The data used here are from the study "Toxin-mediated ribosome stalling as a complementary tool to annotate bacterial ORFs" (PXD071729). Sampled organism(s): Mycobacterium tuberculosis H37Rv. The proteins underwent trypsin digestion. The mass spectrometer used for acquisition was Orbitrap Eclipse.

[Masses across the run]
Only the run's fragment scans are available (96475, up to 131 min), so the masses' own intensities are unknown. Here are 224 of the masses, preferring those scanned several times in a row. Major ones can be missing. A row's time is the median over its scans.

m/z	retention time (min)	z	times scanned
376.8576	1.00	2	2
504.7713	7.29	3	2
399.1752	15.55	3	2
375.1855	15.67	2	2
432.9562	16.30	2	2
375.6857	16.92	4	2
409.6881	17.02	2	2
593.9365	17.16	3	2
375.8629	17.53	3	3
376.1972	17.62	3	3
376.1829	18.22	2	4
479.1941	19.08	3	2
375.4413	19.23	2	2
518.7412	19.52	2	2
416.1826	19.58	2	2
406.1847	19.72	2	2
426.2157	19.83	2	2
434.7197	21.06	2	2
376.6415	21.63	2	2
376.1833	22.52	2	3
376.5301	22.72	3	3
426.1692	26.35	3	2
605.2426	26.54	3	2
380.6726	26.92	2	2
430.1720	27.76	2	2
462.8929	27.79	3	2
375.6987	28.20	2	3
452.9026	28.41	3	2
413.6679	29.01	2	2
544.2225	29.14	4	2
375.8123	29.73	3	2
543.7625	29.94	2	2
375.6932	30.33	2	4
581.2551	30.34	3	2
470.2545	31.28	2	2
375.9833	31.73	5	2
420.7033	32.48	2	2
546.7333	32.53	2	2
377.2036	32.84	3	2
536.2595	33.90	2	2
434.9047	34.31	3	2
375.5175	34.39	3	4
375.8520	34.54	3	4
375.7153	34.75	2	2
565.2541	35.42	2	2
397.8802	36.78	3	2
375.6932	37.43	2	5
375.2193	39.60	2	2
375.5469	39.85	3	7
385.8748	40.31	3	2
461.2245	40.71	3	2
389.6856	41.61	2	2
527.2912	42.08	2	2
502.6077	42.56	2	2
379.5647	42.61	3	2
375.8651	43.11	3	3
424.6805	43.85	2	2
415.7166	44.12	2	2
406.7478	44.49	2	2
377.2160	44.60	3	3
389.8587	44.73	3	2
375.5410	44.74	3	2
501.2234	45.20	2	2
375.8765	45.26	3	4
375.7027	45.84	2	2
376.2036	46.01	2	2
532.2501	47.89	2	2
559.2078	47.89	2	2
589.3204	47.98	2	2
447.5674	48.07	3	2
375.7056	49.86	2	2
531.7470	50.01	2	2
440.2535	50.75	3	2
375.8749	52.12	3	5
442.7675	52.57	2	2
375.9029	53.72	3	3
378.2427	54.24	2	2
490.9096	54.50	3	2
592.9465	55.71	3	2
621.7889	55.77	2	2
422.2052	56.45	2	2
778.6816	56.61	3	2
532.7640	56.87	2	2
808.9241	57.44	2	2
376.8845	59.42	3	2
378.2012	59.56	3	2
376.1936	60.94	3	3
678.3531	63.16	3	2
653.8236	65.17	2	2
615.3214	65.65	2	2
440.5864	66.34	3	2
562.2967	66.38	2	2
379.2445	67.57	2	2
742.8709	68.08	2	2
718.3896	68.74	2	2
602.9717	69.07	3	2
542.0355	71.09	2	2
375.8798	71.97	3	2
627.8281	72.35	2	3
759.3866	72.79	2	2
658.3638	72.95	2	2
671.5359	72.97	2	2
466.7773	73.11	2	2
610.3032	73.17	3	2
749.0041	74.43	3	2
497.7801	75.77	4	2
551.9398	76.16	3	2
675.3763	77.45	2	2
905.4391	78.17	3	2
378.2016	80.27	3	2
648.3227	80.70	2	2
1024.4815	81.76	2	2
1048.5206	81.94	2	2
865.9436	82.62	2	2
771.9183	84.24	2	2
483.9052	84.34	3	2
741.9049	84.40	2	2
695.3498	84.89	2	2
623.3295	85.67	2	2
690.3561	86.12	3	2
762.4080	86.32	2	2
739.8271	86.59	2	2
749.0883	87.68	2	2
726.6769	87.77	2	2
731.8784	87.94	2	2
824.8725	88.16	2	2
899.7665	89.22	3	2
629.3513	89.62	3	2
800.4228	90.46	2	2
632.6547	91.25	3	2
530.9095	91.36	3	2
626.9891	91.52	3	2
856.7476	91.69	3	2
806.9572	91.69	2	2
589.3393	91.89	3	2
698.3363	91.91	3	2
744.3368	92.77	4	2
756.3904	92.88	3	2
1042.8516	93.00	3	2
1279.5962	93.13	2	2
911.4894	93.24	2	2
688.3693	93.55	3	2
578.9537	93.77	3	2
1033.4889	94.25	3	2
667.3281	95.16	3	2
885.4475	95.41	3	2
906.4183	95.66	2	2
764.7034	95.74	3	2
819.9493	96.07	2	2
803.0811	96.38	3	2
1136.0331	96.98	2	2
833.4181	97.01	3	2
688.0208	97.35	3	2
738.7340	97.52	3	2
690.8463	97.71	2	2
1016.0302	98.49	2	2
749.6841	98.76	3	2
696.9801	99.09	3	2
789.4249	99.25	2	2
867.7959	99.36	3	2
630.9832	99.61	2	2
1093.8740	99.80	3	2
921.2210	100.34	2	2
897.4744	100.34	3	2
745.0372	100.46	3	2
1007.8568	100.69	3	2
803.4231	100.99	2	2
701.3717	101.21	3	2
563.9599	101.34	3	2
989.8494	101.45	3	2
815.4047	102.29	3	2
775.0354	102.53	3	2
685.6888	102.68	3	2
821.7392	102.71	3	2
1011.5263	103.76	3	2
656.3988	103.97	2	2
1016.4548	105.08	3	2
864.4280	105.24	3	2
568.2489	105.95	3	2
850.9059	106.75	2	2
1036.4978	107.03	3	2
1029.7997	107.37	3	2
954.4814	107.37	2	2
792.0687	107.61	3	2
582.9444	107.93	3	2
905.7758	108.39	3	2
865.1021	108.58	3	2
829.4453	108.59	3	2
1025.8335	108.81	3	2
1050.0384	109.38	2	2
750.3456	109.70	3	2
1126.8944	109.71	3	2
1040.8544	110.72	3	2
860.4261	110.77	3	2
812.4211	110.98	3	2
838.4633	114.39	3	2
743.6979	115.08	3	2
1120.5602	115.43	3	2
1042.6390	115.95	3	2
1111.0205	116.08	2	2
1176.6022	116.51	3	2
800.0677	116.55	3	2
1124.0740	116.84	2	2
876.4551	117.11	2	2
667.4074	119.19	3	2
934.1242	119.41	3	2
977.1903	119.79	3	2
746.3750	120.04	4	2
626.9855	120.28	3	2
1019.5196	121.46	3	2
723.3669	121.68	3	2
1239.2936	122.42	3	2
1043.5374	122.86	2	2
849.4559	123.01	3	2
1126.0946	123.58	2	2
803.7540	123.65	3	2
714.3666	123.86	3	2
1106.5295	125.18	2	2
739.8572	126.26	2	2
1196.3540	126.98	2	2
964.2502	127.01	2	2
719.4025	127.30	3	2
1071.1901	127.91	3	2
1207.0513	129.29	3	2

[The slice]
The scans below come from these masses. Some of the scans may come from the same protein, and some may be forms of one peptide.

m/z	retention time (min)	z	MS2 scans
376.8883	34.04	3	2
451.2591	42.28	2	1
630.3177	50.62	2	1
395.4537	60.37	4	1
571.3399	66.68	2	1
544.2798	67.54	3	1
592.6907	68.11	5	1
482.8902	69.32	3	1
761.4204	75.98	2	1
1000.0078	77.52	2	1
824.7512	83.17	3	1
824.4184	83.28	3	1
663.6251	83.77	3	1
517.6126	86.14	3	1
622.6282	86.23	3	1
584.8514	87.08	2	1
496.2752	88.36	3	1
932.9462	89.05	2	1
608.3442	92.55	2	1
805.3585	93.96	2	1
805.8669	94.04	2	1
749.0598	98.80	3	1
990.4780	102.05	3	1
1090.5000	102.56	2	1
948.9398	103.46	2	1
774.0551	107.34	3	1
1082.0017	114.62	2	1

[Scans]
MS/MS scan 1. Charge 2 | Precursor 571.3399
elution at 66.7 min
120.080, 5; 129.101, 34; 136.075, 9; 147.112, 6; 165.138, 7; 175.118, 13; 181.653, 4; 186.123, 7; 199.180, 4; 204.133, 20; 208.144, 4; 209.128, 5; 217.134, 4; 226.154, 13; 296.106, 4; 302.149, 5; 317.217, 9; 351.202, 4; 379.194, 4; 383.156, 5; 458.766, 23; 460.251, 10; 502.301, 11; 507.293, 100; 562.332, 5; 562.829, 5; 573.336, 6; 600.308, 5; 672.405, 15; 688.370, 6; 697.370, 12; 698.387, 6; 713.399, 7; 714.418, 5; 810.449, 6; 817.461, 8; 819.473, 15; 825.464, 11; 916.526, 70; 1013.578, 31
Interpretation: KPPFGIGQIGK [confident, 99%]
Ions assigned: 507.293 y10^2; 916.526 y9; 129.101 y1-H2O; 1013.578 y10; 458.766 y9^2; 204.133 y2; 672.405 y7; 819.473 y8; 226.154 b2; 502.301 y5; 825.464 b8; 317.217 y3; 186.123 y2-H2O; 147.112 y1; 562.829 precursor-NH3^2; 120.080 imm. F; 562.332 precursor-H2O^2; 209.128 b2-NH3; 302.149 PFG internal; 208.144 b2-H2O

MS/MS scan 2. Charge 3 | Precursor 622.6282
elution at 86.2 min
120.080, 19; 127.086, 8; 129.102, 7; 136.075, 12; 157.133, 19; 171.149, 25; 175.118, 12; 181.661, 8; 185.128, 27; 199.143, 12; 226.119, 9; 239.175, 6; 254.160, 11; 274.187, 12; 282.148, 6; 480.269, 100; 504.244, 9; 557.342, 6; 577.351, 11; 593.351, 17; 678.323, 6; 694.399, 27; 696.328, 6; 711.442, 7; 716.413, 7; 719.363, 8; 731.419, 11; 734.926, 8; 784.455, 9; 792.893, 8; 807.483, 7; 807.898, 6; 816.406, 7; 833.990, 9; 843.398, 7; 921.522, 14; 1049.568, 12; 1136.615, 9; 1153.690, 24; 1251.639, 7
Interpretation: HSGVDLSFYDQIN[Deamidated]DVR [likely, 80%]; or another sequence or form [unlikely, 20%]
Ions assigned: 120.080 imm. F; 274.187 y2; 175.118 y1; 136.075 imm. Y; 504.244 y4; 792.893 y13^2; 843.398 b8; 696.328 b7; 678.323 b7-H2O

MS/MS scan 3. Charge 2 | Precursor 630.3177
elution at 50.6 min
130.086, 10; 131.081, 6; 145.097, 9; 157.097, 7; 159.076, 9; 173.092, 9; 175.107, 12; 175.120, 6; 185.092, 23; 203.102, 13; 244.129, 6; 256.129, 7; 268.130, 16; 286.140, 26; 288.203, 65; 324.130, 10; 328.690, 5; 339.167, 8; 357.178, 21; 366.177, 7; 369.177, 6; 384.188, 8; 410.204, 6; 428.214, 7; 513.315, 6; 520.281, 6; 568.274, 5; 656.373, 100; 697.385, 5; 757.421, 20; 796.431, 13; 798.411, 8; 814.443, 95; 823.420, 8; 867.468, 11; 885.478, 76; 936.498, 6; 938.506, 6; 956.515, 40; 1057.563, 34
Interpretation: ADHLIEAYEAK [possible, 60%]; or another sequence or form [possible, 40%]
Ions assigned: 130.086 y1-NH3; 324.130 b3; 159.076 a2; 823.420 y7; 936.498 y8

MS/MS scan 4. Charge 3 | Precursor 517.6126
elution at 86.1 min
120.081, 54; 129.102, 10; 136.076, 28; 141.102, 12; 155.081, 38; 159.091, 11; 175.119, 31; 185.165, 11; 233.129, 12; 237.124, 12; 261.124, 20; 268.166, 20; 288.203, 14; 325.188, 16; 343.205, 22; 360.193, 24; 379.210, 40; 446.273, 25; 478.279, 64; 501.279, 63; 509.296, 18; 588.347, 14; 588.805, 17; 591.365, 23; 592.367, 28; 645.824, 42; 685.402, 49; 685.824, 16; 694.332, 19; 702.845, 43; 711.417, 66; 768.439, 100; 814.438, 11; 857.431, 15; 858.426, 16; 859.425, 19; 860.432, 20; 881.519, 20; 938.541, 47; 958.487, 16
Interpretation: YTPYVIEPAAGLTR [probable, 90%]
Ions assigned: 685.402 y7; 175.119 y1; 136.076 imm. Y; 446.273 y4; 343.205 y7^2; 588.347 y6; 237.124 a2; 814.438 y8
Probable co-eluting peptide: LEDKGVTDVIVGFR, charge 3, m/z 516.62; its peaks: 379.210 y3; 478.279 y4; 591.365 y5; 858.426 b8

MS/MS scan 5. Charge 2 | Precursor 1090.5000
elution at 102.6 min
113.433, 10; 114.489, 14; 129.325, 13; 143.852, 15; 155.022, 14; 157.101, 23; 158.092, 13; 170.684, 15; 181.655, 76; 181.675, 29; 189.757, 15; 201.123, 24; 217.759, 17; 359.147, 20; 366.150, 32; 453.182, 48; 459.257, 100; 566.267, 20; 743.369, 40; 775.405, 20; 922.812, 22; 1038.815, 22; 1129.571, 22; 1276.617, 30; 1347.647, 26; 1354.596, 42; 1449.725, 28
Interpretation: SFM[Oxidation]AFLIDAYTEDEAPNTK via the M+1 peak [possible, 40%]; or another sequence or form [possible, 60%]
Ions assigned: 459.257 y4; 453.182 b4; 366.150 FM[Oxidation]A internal; 1276.617 b11

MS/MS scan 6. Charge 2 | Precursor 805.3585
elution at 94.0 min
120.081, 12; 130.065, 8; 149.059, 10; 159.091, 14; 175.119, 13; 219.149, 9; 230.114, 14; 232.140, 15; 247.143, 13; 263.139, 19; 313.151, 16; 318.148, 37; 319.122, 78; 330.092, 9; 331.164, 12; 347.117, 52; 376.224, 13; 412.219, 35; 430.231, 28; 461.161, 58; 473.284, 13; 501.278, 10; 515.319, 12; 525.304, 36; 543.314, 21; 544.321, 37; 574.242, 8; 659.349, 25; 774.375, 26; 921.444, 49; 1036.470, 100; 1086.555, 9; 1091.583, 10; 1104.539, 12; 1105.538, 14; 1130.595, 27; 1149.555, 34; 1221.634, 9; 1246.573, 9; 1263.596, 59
Interpretation: C[Carbamidomethyl]WNIDFDDAGAIGR [confident, 99%]
Ions assigned: 1036.470 y10; 319.122 a2; 1263.596 y12; 461.161 b3; 347.117 b2; 921.444 y9; 544.321 y6; 1149.555 y11; 774.375 y8; 659.349 y7; 232.140 y2; 159.091 imm. W; 175.119 y1; 473.284 y5; 120.081 imm. F; 1246.573 y12-NH3; 574.242 b4

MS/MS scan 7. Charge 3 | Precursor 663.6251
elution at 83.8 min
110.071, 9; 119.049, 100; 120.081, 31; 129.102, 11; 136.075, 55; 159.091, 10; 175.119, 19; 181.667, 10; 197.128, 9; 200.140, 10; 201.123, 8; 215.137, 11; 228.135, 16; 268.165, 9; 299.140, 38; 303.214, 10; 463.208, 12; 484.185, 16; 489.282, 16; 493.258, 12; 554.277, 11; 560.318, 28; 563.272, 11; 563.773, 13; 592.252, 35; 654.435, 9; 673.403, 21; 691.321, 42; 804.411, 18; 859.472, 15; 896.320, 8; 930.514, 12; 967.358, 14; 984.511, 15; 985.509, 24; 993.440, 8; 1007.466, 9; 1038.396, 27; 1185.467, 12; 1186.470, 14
Interpretation: DC[Carbamidomethyl]PEHDAAAAFLVEC[Carbamidomethyl]AGR [probable, 90%]
Ions assigned: 691.321 y6; 592.252 y5; 120.081 imm. F; 1038.396 b10; 175.119 y1; 804.411 y7; 484.185 b9^2; 967.358 b9; 1186.470 b11 isotope; 1185.467 b11; 463.208 y4; 110.071 imm. H; 896.320 b8

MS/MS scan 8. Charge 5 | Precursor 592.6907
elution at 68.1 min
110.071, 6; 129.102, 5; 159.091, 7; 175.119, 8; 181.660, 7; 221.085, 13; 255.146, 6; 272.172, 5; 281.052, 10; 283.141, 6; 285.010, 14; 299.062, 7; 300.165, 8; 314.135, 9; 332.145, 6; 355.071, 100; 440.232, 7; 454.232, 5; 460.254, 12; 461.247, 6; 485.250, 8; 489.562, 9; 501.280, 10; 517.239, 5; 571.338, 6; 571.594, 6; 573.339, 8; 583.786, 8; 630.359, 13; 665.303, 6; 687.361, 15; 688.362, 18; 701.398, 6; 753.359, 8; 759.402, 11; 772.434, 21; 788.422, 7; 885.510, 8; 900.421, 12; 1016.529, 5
Interpretation: HGHPPPNGLADIRDPETGEPGQWTQPR [probable, 90%]
Ions assigned: 687.361 y5; 501.280 y4; 314.135 b3-H2O; 485.250 y8^2; 175.119 y1; 159.091 imm. W; 110.071 imm. H; 255.146 y2-NH3; 332.145 b3; 272.172 y2; 454.232 b9^2

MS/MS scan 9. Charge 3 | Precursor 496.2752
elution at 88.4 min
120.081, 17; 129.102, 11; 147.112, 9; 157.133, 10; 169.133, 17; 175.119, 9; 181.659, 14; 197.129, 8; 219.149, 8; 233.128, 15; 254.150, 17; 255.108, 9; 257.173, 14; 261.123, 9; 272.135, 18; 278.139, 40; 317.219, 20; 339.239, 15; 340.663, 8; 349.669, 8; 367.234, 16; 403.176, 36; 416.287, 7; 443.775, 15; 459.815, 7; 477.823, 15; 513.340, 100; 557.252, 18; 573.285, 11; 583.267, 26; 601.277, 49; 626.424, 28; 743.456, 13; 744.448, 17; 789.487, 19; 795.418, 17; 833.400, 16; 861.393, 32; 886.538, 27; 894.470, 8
Interpretation: DRMPTPYLPVGLK [confident, 99%]
Ions assigned: 513.340 y5; 601.277 b5; 403.176 b3; 861.393 b7; 626.424 y6; 886.538 y8; 583.267 b5-H2O; 317.219 y3; 789.487 y7; 272.135 b2; 254.150 PVG internal; 169.133 PV-CO internal; 833.400 a7; 367.234 LPVG internal; 443.775 y8^2; 233.128 PY-CO internal; 257.173 y5^2; 129.102 y1-H2O; 573.285 a5; 261.123 PY internal; 147.112 y1; 255.108 b2-NH3; 349.669 b6^2; 340.663 b6-H2O^2; 197.129 PV internal; 416.287 y4

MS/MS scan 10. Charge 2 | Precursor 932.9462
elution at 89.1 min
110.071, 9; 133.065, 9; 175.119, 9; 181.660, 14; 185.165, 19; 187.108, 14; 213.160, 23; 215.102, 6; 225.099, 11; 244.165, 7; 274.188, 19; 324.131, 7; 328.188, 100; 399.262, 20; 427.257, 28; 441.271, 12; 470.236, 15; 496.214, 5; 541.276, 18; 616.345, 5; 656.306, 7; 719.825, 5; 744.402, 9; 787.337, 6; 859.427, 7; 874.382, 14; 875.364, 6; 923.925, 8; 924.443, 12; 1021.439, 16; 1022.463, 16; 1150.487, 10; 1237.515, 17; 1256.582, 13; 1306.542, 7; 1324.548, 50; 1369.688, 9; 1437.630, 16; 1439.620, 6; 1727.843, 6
Interpretation: HSGVDLSFYDQINDVR [confident, 99%]
Ions assigned: 274.188 y2; 1256.582 y10; 924.443 precursor-NH3^2; 225.099 b2; 175.119 y1; 110.071 imm. H; 744.402 y6; 1369.688 y11; 923.925 precursor-H2O^2; 859.427 y7; 787.337 b14-H2O^2; 1727.843 y15; 496.214 b5; 616.345 y5
Probable co-eluting peptide: VLDVISSEFSMDAHADK, charge 2, m/z 932.44; its peaks: 213.160 b2; 328.188 b3; 427.257 b4; 470.236 y4; 541.276 y5; 656.306 y6; 1021.439 y9; 1150.487 y10; 1237.515 y11; 1324.548 y12; 1437.630 y13

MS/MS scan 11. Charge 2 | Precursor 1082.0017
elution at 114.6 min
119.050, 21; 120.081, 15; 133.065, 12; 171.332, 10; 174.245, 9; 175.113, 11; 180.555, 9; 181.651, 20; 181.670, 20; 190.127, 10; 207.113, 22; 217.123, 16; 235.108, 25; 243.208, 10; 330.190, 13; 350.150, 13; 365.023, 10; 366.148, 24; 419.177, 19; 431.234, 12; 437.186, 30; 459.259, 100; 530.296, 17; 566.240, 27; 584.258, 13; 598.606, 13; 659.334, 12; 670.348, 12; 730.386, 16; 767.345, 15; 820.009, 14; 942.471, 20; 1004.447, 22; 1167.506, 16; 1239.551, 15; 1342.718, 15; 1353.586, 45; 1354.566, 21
Interpretation: SFMAFLIDAYTEDEAPNTK [confident, 99%]
Ions assigned: 459.259 y4; 1353.586 y12; 437.186 b4; 566.240 b5-H2O; 235.108 b2; 366.148 b3; 207.113 a2; 1004.447 y9; 419.177 b4-H2O; 530.296 y5; 1167.506 y10; 120.081 imm. F; 584.258 b5; 659.334 y6

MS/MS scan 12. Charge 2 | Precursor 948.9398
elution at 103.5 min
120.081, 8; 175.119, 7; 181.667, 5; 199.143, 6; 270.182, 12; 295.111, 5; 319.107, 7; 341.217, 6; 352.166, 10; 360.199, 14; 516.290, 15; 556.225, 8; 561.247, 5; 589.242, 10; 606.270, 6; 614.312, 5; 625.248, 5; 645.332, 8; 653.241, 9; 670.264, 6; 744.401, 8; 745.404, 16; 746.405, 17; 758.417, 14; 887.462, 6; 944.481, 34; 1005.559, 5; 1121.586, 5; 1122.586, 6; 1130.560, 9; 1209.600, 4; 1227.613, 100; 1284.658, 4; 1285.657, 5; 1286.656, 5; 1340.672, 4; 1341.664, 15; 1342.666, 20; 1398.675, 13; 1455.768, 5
Interpretation: FGFM[Oxidation]GNPWGELEGVANR [confident, 99%]
Ions assigned: 1227.613 y11; 944.481 y9; 1342.666 y12 isotope; 516.290 y5; 1341.664 y12; 360.199 y3; 758.417 y7; 1398.675 y13; 352.166 b3; 653.241 b6-NH3; 1130.560 y10; 120.081 imm. F; 645.332 y6; 556.225 b5; 175.119 y1; 319.107 M[Oxidation]GN internal; 670.264 b6; 887.462 y8; 606.270 b6-CH4SO; 614.312 y11^2; 295.111 FM[Oxidation] internal; 1209.600 y11-H2O

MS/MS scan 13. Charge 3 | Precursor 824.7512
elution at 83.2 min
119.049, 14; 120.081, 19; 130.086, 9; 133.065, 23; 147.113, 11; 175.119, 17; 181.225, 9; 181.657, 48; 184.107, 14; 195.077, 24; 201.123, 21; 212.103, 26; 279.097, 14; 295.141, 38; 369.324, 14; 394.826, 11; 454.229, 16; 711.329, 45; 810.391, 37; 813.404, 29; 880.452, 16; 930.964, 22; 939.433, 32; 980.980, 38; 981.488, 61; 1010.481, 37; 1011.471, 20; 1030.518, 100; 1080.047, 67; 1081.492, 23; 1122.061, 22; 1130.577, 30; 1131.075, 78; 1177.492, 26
Interpretation: NPTVVTRPLEGPEAAEVC[Carbamidomethyl]QTFR via the M+1 peak [probable, 90%]
Ions assigned: 1030.518 y18^2; 1131.075 y20^2 isotope; 1080.047 y19^2; 981.488 y17^2 isotope; 711.329 y5; 980.980 y17^2; 295.141 b3-H2O; 1010.481 y8; 810.391 y6; 939.433 y7; 1130.577 y20^2; 212.103 b2; 195.077 b2-NH3; 1081.492 y9; 1122.061 y20-NH3^2; 201.123 TV internal; 120.081 imm. F; 175.119 y1; 184.107 a2

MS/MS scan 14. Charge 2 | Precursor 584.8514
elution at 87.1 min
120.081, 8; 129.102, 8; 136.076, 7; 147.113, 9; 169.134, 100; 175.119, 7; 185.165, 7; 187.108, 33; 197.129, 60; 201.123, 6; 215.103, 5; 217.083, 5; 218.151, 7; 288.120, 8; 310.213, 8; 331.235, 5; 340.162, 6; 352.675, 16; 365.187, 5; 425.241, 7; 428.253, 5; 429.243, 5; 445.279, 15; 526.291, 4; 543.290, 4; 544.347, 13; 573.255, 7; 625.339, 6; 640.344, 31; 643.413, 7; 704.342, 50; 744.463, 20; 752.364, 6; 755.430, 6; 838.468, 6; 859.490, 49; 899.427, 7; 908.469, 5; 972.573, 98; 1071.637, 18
Interpretation: PVIDTVVNLAK [confident, 99%]
Ions assigned: 169.134 a2; 972.573 y9; 197.129 b2; 859.490 y8; 744.463 y7; 1071.637 y10; 445.279 y4; 544.347 y5; 147.113 y1; 129.102 y1-H2O; 310.213 b3; 425.241 b4; 218.151 y2; 643.413 y6; 201.123 y2-NH3; 838.468 b8; 217.083 DT internal; 331.235 y3; 428.253 y4-NH3; 526.291 b5

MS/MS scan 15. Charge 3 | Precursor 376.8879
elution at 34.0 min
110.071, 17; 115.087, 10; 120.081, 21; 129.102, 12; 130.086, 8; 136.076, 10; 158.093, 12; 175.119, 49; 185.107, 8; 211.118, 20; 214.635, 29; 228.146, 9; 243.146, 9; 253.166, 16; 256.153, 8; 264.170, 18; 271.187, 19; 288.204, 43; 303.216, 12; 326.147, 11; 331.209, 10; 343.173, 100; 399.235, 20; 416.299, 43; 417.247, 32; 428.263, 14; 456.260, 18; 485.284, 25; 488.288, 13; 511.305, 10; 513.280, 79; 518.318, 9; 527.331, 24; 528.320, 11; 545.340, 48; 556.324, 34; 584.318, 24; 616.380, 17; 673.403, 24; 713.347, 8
Interpretation: ARDLGAELRK [confident, 99%]
Ions assigned: 343.173 b3; 513.280 b5; 545.340 y4; 416.299 y3; 556.324 a6; 485.284 a5; 527.331 y4-H2O; 584.318 b6; 673.403 y6; 211.118 b2-NH3; 399.235 ELR internal; 456.260 b4; 264.170 y4-H2O^2; 616.380 y5; 428.263 a4; 129.102 y1-H2O; 303.216 y2; 326.147 b3-NH3; 528.320 y4-NH3; 228.146 b2; 130.086 y1-NH3

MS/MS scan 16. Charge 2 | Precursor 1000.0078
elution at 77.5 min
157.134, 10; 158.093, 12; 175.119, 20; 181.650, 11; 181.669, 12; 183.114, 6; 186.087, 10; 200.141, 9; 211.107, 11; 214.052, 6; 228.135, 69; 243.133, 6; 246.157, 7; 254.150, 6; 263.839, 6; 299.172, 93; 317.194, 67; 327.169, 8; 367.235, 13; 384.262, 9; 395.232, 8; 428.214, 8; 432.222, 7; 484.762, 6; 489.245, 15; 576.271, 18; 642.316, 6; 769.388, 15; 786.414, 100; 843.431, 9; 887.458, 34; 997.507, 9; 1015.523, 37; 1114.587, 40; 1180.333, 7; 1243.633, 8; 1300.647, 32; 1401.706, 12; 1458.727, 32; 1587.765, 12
Interpretation: LNALEGTGEVQTPLSGDAAR [confident, 99%]
Ions assigned: 786.414 y8; 299.172 b3; 228.135 b2; 317.194 y3; 1114.587 y11; 1015.523 y10; 887.458 y9; 1300.647 y13; 1458.727 y15; 175.119 y1; 576.271 y6; 489.245 y5; 769.388 y8-NH3; 1401.706 y14; 158.093 y1-NH3; 1587.765 y16; 211.107 b2-NH3; 186.087 NA internal; 997.507 y10-H2O; 200.141 a2; 395.232 b4-NH3; 428.214 NALE internal; 1243.633 y12; 327.169 QTP internal; 246.157 y2; 432.222 y4; 243.133 LE internal; 642.316 y13-NH3^2

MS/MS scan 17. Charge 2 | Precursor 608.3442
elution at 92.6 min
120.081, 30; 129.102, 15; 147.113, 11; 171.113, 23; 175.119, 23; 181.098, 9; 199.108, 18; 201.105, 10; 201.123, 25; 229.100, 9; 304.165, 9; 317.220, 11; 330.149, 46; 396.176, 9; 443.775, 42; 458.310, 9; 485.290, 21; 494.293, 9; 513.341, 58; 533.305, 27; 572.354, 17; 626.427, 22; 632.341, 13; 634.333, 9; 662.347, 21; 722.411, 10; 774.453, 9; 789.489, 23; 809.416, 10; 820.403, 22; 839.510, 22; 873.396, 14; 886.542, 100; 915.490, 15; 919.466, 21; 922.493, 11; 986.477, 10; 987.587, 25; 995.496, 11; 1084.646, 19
Compared with scan 9, this peptide measures about 271.13 Da lighter. Recurring here: that scan's y1, y3, y5, y6, y7, y8 and y8^2. Moved by the same mass: scan 9's b5 to 330.149 (b3 here).
Interpretation: MPTPYLPVGLK [confident, 99%]
Ions assigned: 886.542 y8; 513.341 y5; 330.149 b3; 443.775 y8^2; 987.587 y9; 171.113 GL internal; 789.489 y7; 626.427 y6; 485.290 y9-H2O^2; 1084.646 y10; 199.108 PT internal; 129.102 y1-H2O; 317.220 y3; 147.113 y1; 201.105 a2; 181.098 PT-H2O internal; 229.100 b2; 494.293 y9^2

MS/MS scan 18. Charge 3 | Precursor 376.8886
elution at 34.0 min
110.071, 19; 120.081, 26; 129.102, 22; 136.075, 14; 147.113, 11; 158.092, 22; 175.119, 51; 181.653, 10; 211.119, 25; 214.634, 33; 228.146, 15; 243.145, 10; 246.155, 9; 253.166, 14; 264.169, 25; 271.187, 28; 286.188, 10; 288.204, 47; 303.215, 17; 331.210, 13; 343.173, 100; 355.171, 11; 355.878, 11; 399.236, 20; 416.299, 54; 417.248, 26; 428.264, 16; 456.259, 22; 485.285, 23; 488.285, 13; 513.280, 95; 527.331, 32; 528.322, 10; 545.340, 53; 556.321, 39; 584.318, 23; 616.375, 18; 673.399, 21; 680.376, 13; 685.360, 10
Same precursor as scan 15 and at about the same time. The peaks in common include scan 15's b4, b5, b6, y2, y3, y4, y5 and y6.
Interpretation: ARDLGAELRK [confident, 99%]
Ions assigned: 343.173 b3; 513.280 b5; 416.299 y3; 545.340 y4; 556.321 a6; 527.331 y4-H2O; 211.119 b2-NH3; 264.169 y4-H2O^2; 584.318 b6; 485.285 a5; 129.102 y1-H2O; 456.259 b4; 673.399 y6; 399.236 ELR internal; 616.375 y5; 303.215 y2; 428.264 a4; 228.146 b2; 147.113 y1; 528.322 y4-NH3; 286.188 y2-NH3

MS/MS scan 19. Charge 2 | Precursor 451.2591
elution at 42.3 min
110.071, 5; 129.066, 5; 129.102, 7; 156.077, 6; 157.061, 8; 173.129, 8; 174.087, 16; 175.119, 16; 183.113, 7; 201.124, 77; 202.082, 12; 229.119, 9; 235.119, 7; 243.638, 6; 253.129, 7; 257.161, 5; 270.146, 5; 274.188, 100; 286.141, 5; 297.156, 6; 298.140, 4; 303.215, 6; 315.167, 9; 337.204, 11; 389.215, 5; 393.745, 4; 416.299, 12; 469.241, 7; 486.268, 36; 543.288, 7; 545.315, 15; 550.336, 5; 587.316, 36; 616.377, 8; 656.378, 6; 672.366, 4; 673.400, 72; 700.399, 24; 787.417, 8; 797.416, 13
Against scan 15, the neutral mass is about 227.14 Da lighter. The peaks in common include that scan's y2, y3, y5 and y6. Shifted by that mass: scan 15's b4 to 229.119 (b2 here), b5 to 286.141 (b3 here).
Interpretation: DLGAELRK [confident, 99%]
Ions assigned: 201.124 a2; 673.400 y6; 416.299 y3; 337.204 y6^2; 229.119 b2; 616.377 y5; 129.102 y1-H2O; 303.215 y2; 656.378 y6-NH3; 286.141 b3; 393.745 y7^2
Probable co-eluting peptide: NSLTPDVR, charge 2, m/z 451.24; its peaks: 175.119 y1; 202.082 b2; 274.188 y2; 315.167 b3; 389.215 y3; 486.268 y4; 587.316 y5; 700.399 y6

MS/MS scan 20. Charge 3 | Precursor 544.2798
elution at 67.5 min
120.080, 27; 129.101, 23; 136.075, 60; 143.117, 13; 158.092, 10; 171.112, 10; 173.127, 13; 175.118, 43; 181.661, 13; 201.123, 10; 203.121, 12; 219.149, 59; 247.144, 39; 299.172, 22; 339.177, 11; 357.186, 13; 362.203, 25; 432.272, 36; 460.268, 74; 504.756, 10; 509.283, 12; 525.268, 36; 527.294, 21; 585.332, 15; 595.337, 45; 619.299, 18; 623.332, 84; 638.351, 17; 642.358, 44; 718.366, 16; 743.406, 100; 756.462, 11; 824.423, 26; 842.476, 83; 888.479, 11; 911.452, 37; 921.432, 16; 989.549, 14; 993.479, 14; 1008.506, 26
Interpretation: RGFVYPSGEIYGGTK [confident, 99%]
Ions assigned: 623.332 b5; 460.268 b4; 136.075 imm. Y; 595.337 a5; 911.452 y9; 525.268 y5; 432.272 a4; 120.080 imm. F; 1008.506 y10; 824.423 y8; 362.203 y4; 129.101 y1-H2O; 638.351 y6; 993.479 b9; 504.756 y10^2
Probable co-eluting peptide: VFVTGPDVVR, charge 2, m/z 544.81; its peaks: 175.118 y1; 247.144 b2; 642.358 y6; 743.406 y7; 842.476 y8; 989.549 y9

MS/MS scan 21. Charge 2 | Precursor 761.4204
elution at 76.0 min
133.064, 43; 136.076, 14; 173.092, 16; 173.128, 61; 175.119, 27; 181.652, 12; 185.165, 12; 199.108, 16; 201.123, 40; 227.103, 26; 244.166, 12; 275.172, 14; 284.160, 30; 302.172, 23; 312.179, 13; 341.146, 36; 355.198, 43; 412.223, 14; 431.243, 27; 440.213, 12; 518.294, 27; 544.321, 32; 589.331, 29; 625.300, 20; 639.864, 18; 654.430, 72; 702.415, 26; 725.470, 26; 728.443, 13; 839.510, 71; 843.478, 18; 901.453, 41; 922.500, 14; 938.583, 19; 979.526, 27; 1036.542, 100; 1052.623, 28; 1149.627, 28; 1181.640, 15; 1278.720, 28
Interpretation: TVTALGGGYLASGVGAK [confident, 99%]
Ions assigned: 1036.542 y12; 173.128 a2; 355.198 b4-H2O; 201.123 b2; 284.160 b3-H2O; 589.331 y7; 1149.627 y13; 518.294 y6; 979.526 y11; 702.415 y8; 302.172 b3; 173.092 TA internal; 922.500 y10; 136.076 imm. Y; 275.172 y3

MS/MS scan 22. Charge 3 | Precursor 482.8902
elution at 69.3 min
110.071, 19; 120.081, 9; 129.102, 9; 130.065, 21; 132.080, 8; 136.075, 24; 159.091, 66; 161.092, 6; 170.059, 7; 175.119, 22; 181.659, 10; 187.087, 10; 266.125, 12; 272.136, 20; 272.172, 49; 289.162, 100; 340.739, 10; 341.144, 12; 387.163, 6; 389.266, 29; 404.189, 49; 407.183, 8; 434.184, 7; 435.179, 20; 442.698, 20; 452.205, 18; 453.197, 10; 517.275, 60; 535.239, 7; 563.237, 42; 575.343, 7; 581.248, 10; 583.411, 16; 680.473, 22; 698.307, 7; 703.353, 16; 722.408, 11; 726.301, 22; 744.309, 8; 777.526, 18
Interpretation: EWHQYWIDNR [confident, 99%]
Ions assigned: 289.162 y2; 159.091 imm. W; 517.275 y4; 404.189 y3; 563.237 b4-H2O; 136.075 imm. Y; 726.301 b5-H2O; 175.119 y1; 435.179 b3-H2O; 272.136 y2-NH3; 110.071 imm. H; 452.205 WHQ internal; 703.353 y5; 266.125 HQ internal; 581.248 b4; 744.309 b5; 387.163 y3-NH3

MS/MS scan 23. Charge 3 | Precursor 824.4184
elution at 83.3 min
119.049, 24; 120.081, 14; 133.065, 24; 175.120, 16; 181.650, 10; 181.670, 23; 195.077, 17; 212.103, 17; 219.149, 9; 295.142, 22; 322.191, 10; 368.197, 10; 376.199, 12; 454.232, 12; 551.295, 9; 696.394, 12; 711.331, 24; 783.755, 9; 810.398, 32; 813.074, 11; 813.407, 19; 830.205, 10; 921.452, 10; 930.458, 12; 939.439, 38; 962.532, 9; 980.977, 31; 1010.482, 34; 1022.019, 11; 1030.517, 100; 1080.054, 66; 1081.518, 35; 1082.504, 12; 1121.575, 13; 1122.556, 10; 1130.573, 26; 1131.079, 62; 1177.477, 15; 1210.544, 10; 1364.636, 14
Interpretation: NPTVVTRPLEGPEAAEVC[Carbamidomethyl]QTFR [confident, 99%]
Ions assigned: 1030.517 y18^2; 1080.054 y19^2; 1131.079 y20^2 isotope; 939.439 y7; 1081.518 y9; 1010.482 y8; 810.398 y6; 980.977 y17^2; 1130.573 y20^2; 711.331 y5; 295.142 b3-H2O; 195.077 b2-NH3; 212.103 b2; 175.120 y1; 1364.636 y12; 120.081 imm. F; 1121.575 y20-H2O^2; 930.458 y16^2; 1022.019 y18-NH3^2; 322.191 y2; 1210.544 y10; 921.452 y16-H2O^2; 551.295 y4

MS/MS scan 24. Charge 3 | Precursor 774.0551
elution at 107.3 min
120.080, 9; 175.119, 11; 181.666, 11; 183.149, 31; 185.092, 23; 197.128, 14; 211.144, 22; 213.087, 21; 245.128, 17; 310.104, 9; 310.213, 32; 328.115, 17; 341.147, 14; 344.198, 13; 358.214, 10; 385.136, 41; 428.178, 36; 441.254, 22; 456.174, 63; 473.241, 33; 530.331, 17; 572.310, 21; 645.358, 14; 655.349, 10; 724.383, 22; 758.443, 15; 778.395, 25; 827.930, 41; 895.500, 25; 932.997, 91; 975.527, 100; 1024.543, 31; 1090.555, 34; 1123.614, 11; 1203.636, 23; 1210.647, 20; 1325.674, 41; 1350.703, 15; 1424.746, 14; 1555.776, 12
Interpretation: DPDGAPIVMVDSVEHLDLIER [confident, 99%]
Ions assigned: 932.997 y16^2; 456.174 b5; 1325.674 y11; 827.930 y14^2; 385.136 b4; 428.178 a5; 310.213 PIV internal; 1024.543 y8; 183.149 PI-CO internal; 895.500 y7; 778.395 y13^2; 185.092 a2; 211.144 PI internal; 441.254 PIVM internal; 213.087 b2; 1210.647 y10; 530.331 y4; 328.115 b3; 758.443 y6; 1424.746 y12; 645.358 y5; 341.147 PDGA internal; 1555.776 y13; 175.119 y1; 1123.614 y9; 655.349 PIVMVD internal; 310.104 b3-H2O
Probable co-eluting peptide: VPFLDPEVFAVASR, charge 2, m/z 773.92; its peaks: 197.128 b2; 344.198 b3; 572.310 b5; 975.527 y9; 1090.555 y10; 1203.636 y11; 1350.703 y12

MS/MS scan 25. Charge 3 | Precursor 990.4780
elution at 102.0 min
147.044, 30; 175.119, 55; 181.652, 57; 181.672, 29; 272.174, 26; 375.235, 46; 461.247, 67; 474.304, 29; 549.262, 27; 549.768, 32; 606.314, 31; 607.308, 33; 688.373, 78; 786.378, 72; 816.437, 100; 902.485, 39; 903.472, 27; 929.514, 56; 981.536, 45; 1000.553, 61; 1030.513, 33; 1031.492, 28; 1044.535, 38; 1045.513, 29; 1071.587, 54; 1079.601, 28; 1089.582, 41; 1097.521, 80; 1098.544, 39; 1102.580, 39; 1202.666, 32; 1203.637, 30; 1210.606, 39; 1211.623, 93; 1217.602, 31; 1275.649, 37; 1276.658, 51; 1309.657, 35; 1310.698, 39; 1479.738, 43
Interpretation: RQDEVGTPFC[Carbamidomethyl]VTVDFDSLQDNAVTVR via the M+1 peak [probable, 90%]
Ions assigned: 786.378 b7; 175.119 y1; 375.235 y3; 1102.580 y10; 902.485 y8; 1030.513 b9; 1217.602 y11; 474.304 y4

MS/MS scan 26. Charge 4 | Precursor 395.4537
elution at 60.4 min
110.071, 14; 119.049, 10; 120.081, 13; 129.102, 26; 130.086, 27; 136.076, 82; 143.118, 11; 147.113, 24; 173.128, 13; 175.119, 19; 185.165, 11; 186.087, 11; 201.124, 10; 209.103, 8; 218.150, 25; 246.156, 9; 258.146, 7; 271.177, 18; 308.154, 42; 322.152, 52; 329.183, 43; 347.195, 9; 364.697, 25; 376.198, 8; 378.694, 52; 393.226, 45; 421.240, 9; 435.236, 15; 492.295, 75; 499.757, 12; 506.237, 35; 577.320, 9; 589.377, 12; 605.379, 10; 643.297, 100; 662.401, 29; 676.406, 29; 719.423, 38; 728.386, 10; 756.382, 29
Interpretation: YRADHLIEAYEAK [confident, 99%]
Ions assigned: 643.297 b5; 136.076 imm. Y; 378.694 b6^2; 322.152 b5^2; 329.183 y3-H2O; 506.237 b4; 756.382 b6; 130.086 y1-NH3; 129.102 y1-H2O; 218.150 y2; 147.113 y1; 435.236 b7^2; 110.071 imm. H; 499.757 b8^2; 728.386 a6; 201.124 y2-NH3; 347.195 y3
Probable co-eluting peptide: AGGLVFAR, charge 2, m/z 395.73; its peaks: 175.119 y1; 186.087 b3; 246.156 y2; 393.226 y3; 492.295 y4; 605.379 y5; 662.401 y6; 719.423 y7

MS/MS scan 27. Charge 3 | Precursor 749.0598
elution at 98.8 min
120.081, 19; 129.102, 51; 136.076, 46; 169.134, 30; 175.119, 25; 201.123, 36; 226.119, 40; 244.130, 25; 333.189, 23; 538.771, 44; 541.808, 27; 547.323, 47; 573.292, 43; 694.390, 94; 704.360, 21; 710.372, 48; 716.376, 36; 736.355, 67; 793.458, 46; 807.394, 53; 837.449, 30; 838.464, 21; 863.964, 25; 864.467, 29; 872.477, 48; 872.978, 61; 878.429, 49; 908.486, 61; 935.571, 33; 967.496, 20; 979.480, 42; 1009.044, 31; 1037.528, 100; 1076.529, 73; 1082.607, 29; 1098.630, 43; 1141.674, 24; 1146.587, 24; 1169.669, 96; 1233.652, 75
Interpretation: SIDIIRSSLPSGMSLSHTTSR [possible, 45%]; or PIESIRVGDFVTGHDGRPHR [unlikely, 10%]; or another sequence or form [possible, 45%]
Ions assigned, assuming the first: 1169.669 b11; 1076.529 y10; 872.477 b8; 538.771 y10^2; 201.123 b2; 1082.607 b10; 541.808 b10^2; 175.119 y1
Probable co-eluting peptide: DLNLLRPIYAPTAAYGHFGR, charge 3, m/z 749.07; its peaks: 573.292 y5; 736.355 y6; 807.394 y7; 878.429 y8; 935.571 b8; 979.480 y9; 1098.630 b9

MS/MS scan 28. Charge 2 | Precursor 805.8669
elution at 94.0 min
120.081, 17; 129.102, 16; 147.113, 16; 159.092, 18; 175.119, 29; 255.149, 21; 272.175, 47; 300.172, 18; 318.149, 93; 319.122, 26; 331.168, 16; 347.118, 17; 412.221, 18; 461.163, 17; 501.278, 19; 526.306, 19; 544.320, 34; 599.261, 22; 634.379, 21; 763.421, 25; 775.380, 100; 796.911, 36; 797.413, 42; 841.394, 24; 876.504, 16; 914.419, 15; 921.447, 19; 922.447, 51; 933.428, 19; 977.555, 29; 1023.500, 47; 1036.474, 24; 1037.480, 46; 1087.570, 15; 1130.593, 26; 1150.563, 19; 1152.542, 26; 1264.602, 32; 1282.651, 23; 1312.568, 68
Interpretation: C[Carbamidomethyl]WNIDFDDAGAIGR via the M+1 peak [likely, 70%]; or another sequence or form [unlikely, 30%]
Ions assigned: 922.447 y9 isotope; 1037.480 y10 isotope; 544.320 y6; 175.119 y1; 319.122 a2; 1036.474 y10; 921.447 y9; 159.092 imm. W; 120.081 imm. F; 347.118 b2; 461.163 b3

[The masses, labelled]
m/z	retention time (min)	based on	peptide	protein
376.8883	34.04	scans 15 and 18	ARDLGAELRK	glyQS
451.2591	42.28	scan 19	DLGAELRK	glyQS
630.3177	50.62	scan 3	ADHLIEAYEAK (uncertain)	glyQS, if the peptide is right
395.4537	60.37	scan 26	YRADHLIEAYEAK	glyQS
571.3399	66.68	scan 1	KPPFGIGQIGK	glyQS
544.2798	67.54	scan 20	RGFVYPSGEIYGGTK	glyQS
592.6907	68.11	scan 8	HGHPPPNGLADIRDPETGEPGQWTQPR	glyQS
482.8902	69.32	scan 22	EWHQYWIDNR	glyQS
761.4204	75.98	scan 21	TVTALGGGYLASGVGAK	Conserved protein (O06802)
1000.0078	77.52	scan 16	LNALEGTGEVQTPLSGDAAR	Conserved protein (O06802)
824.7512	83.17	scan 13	NPTVVTRPLEGPEAAEVC[Carbamidomethyl]QTFR via the M+1 peak	vapC24
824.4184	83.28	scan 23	NPTVVTRPLEGPEAAEVC[Carbamidomethyl]QTFR	vapC24
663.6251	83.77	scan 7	DC[Carbamidomethyl]PEHDAAAAFLVEC[Carbamidomethyl]AGR	vapC24
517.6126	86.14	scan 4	YTPYVIEPAAGLTR	glyQS
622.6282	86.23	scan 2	HSGVDLSFYDQIN[Deamidated]DVR (uncertain)	glyQS, if the peptide is right
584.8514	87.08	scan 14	PVIDTVVNLAK	glyQS
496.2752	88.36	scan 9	DRMPTPYLPVGLK	Conserved protein (O06802)
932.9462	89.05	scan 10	HSGVDLSFYDQINDVR	glyQS
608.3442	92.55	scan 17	MPTPYLPVGLK	Conserved protein (O06802)
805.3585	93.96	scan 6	C[Carbamidomethyl]WNIDFDDAGAIGR	glyQS
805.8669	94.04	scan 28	C[Carbamidomethyl]WNIDFDDAGAIGR via the M+1 peak (uncertain)	glyQS, if the peptide is right
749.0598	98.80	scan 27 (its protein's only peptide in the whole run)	SIDIIRSSLPSGMSLSHTTSR (only a guess)	Uncharacterized protein (A0A655AA24), if the peptide is right (rests on one peptide)
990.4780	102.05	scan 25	RQDEVGTPFC[Carbamidomethyl]VTVDFDSLQDNAVTVR via the M+1 peak	glyQS
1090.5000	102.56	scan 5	SFM[Oxidation]AFLIDAYTEDEAPNTK via the M+1 peak (only a guess)	glyQS, if the peptide is right
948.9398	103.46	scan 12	FGFM[Oxidation]GNPWGELEGVANR	glyQS
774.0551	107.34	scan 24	DPDGAPIVMVDSVEHLDLIER	Conserved protein (O06802)
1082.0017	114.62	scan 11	SFMAFLIDAYTEDEAPNTK	glyQS

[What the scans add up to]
- Scans 1, 4, 6, 8, 10, 11, 12, 14, 15, 18, 19, 20, 22, 25 and 26: 14 peptides of Glycine--tRNA ligase (glyQS, P9WFV7). These scans cover residues 7-17, 19-33, 101-140, 184-194, 228-237, 275-291, 302-350, 385-408 and 412-437 of its 463 residues. Scans 2, 3, 5 and 28 may belong here too.
- Scans 7, 13 and 23: 2 peptides of Ribonuclease VapC24 (vapC24, P9WF87). These scans cover residues 16-33 and 52-73 of its 145 residues.
- Scans 9, 16, 17, 21 and 24: 5 peptides of Conserved protein (Rv1769, O06802). These scans cover residues 128-148 and 317-366 of its 414 residues.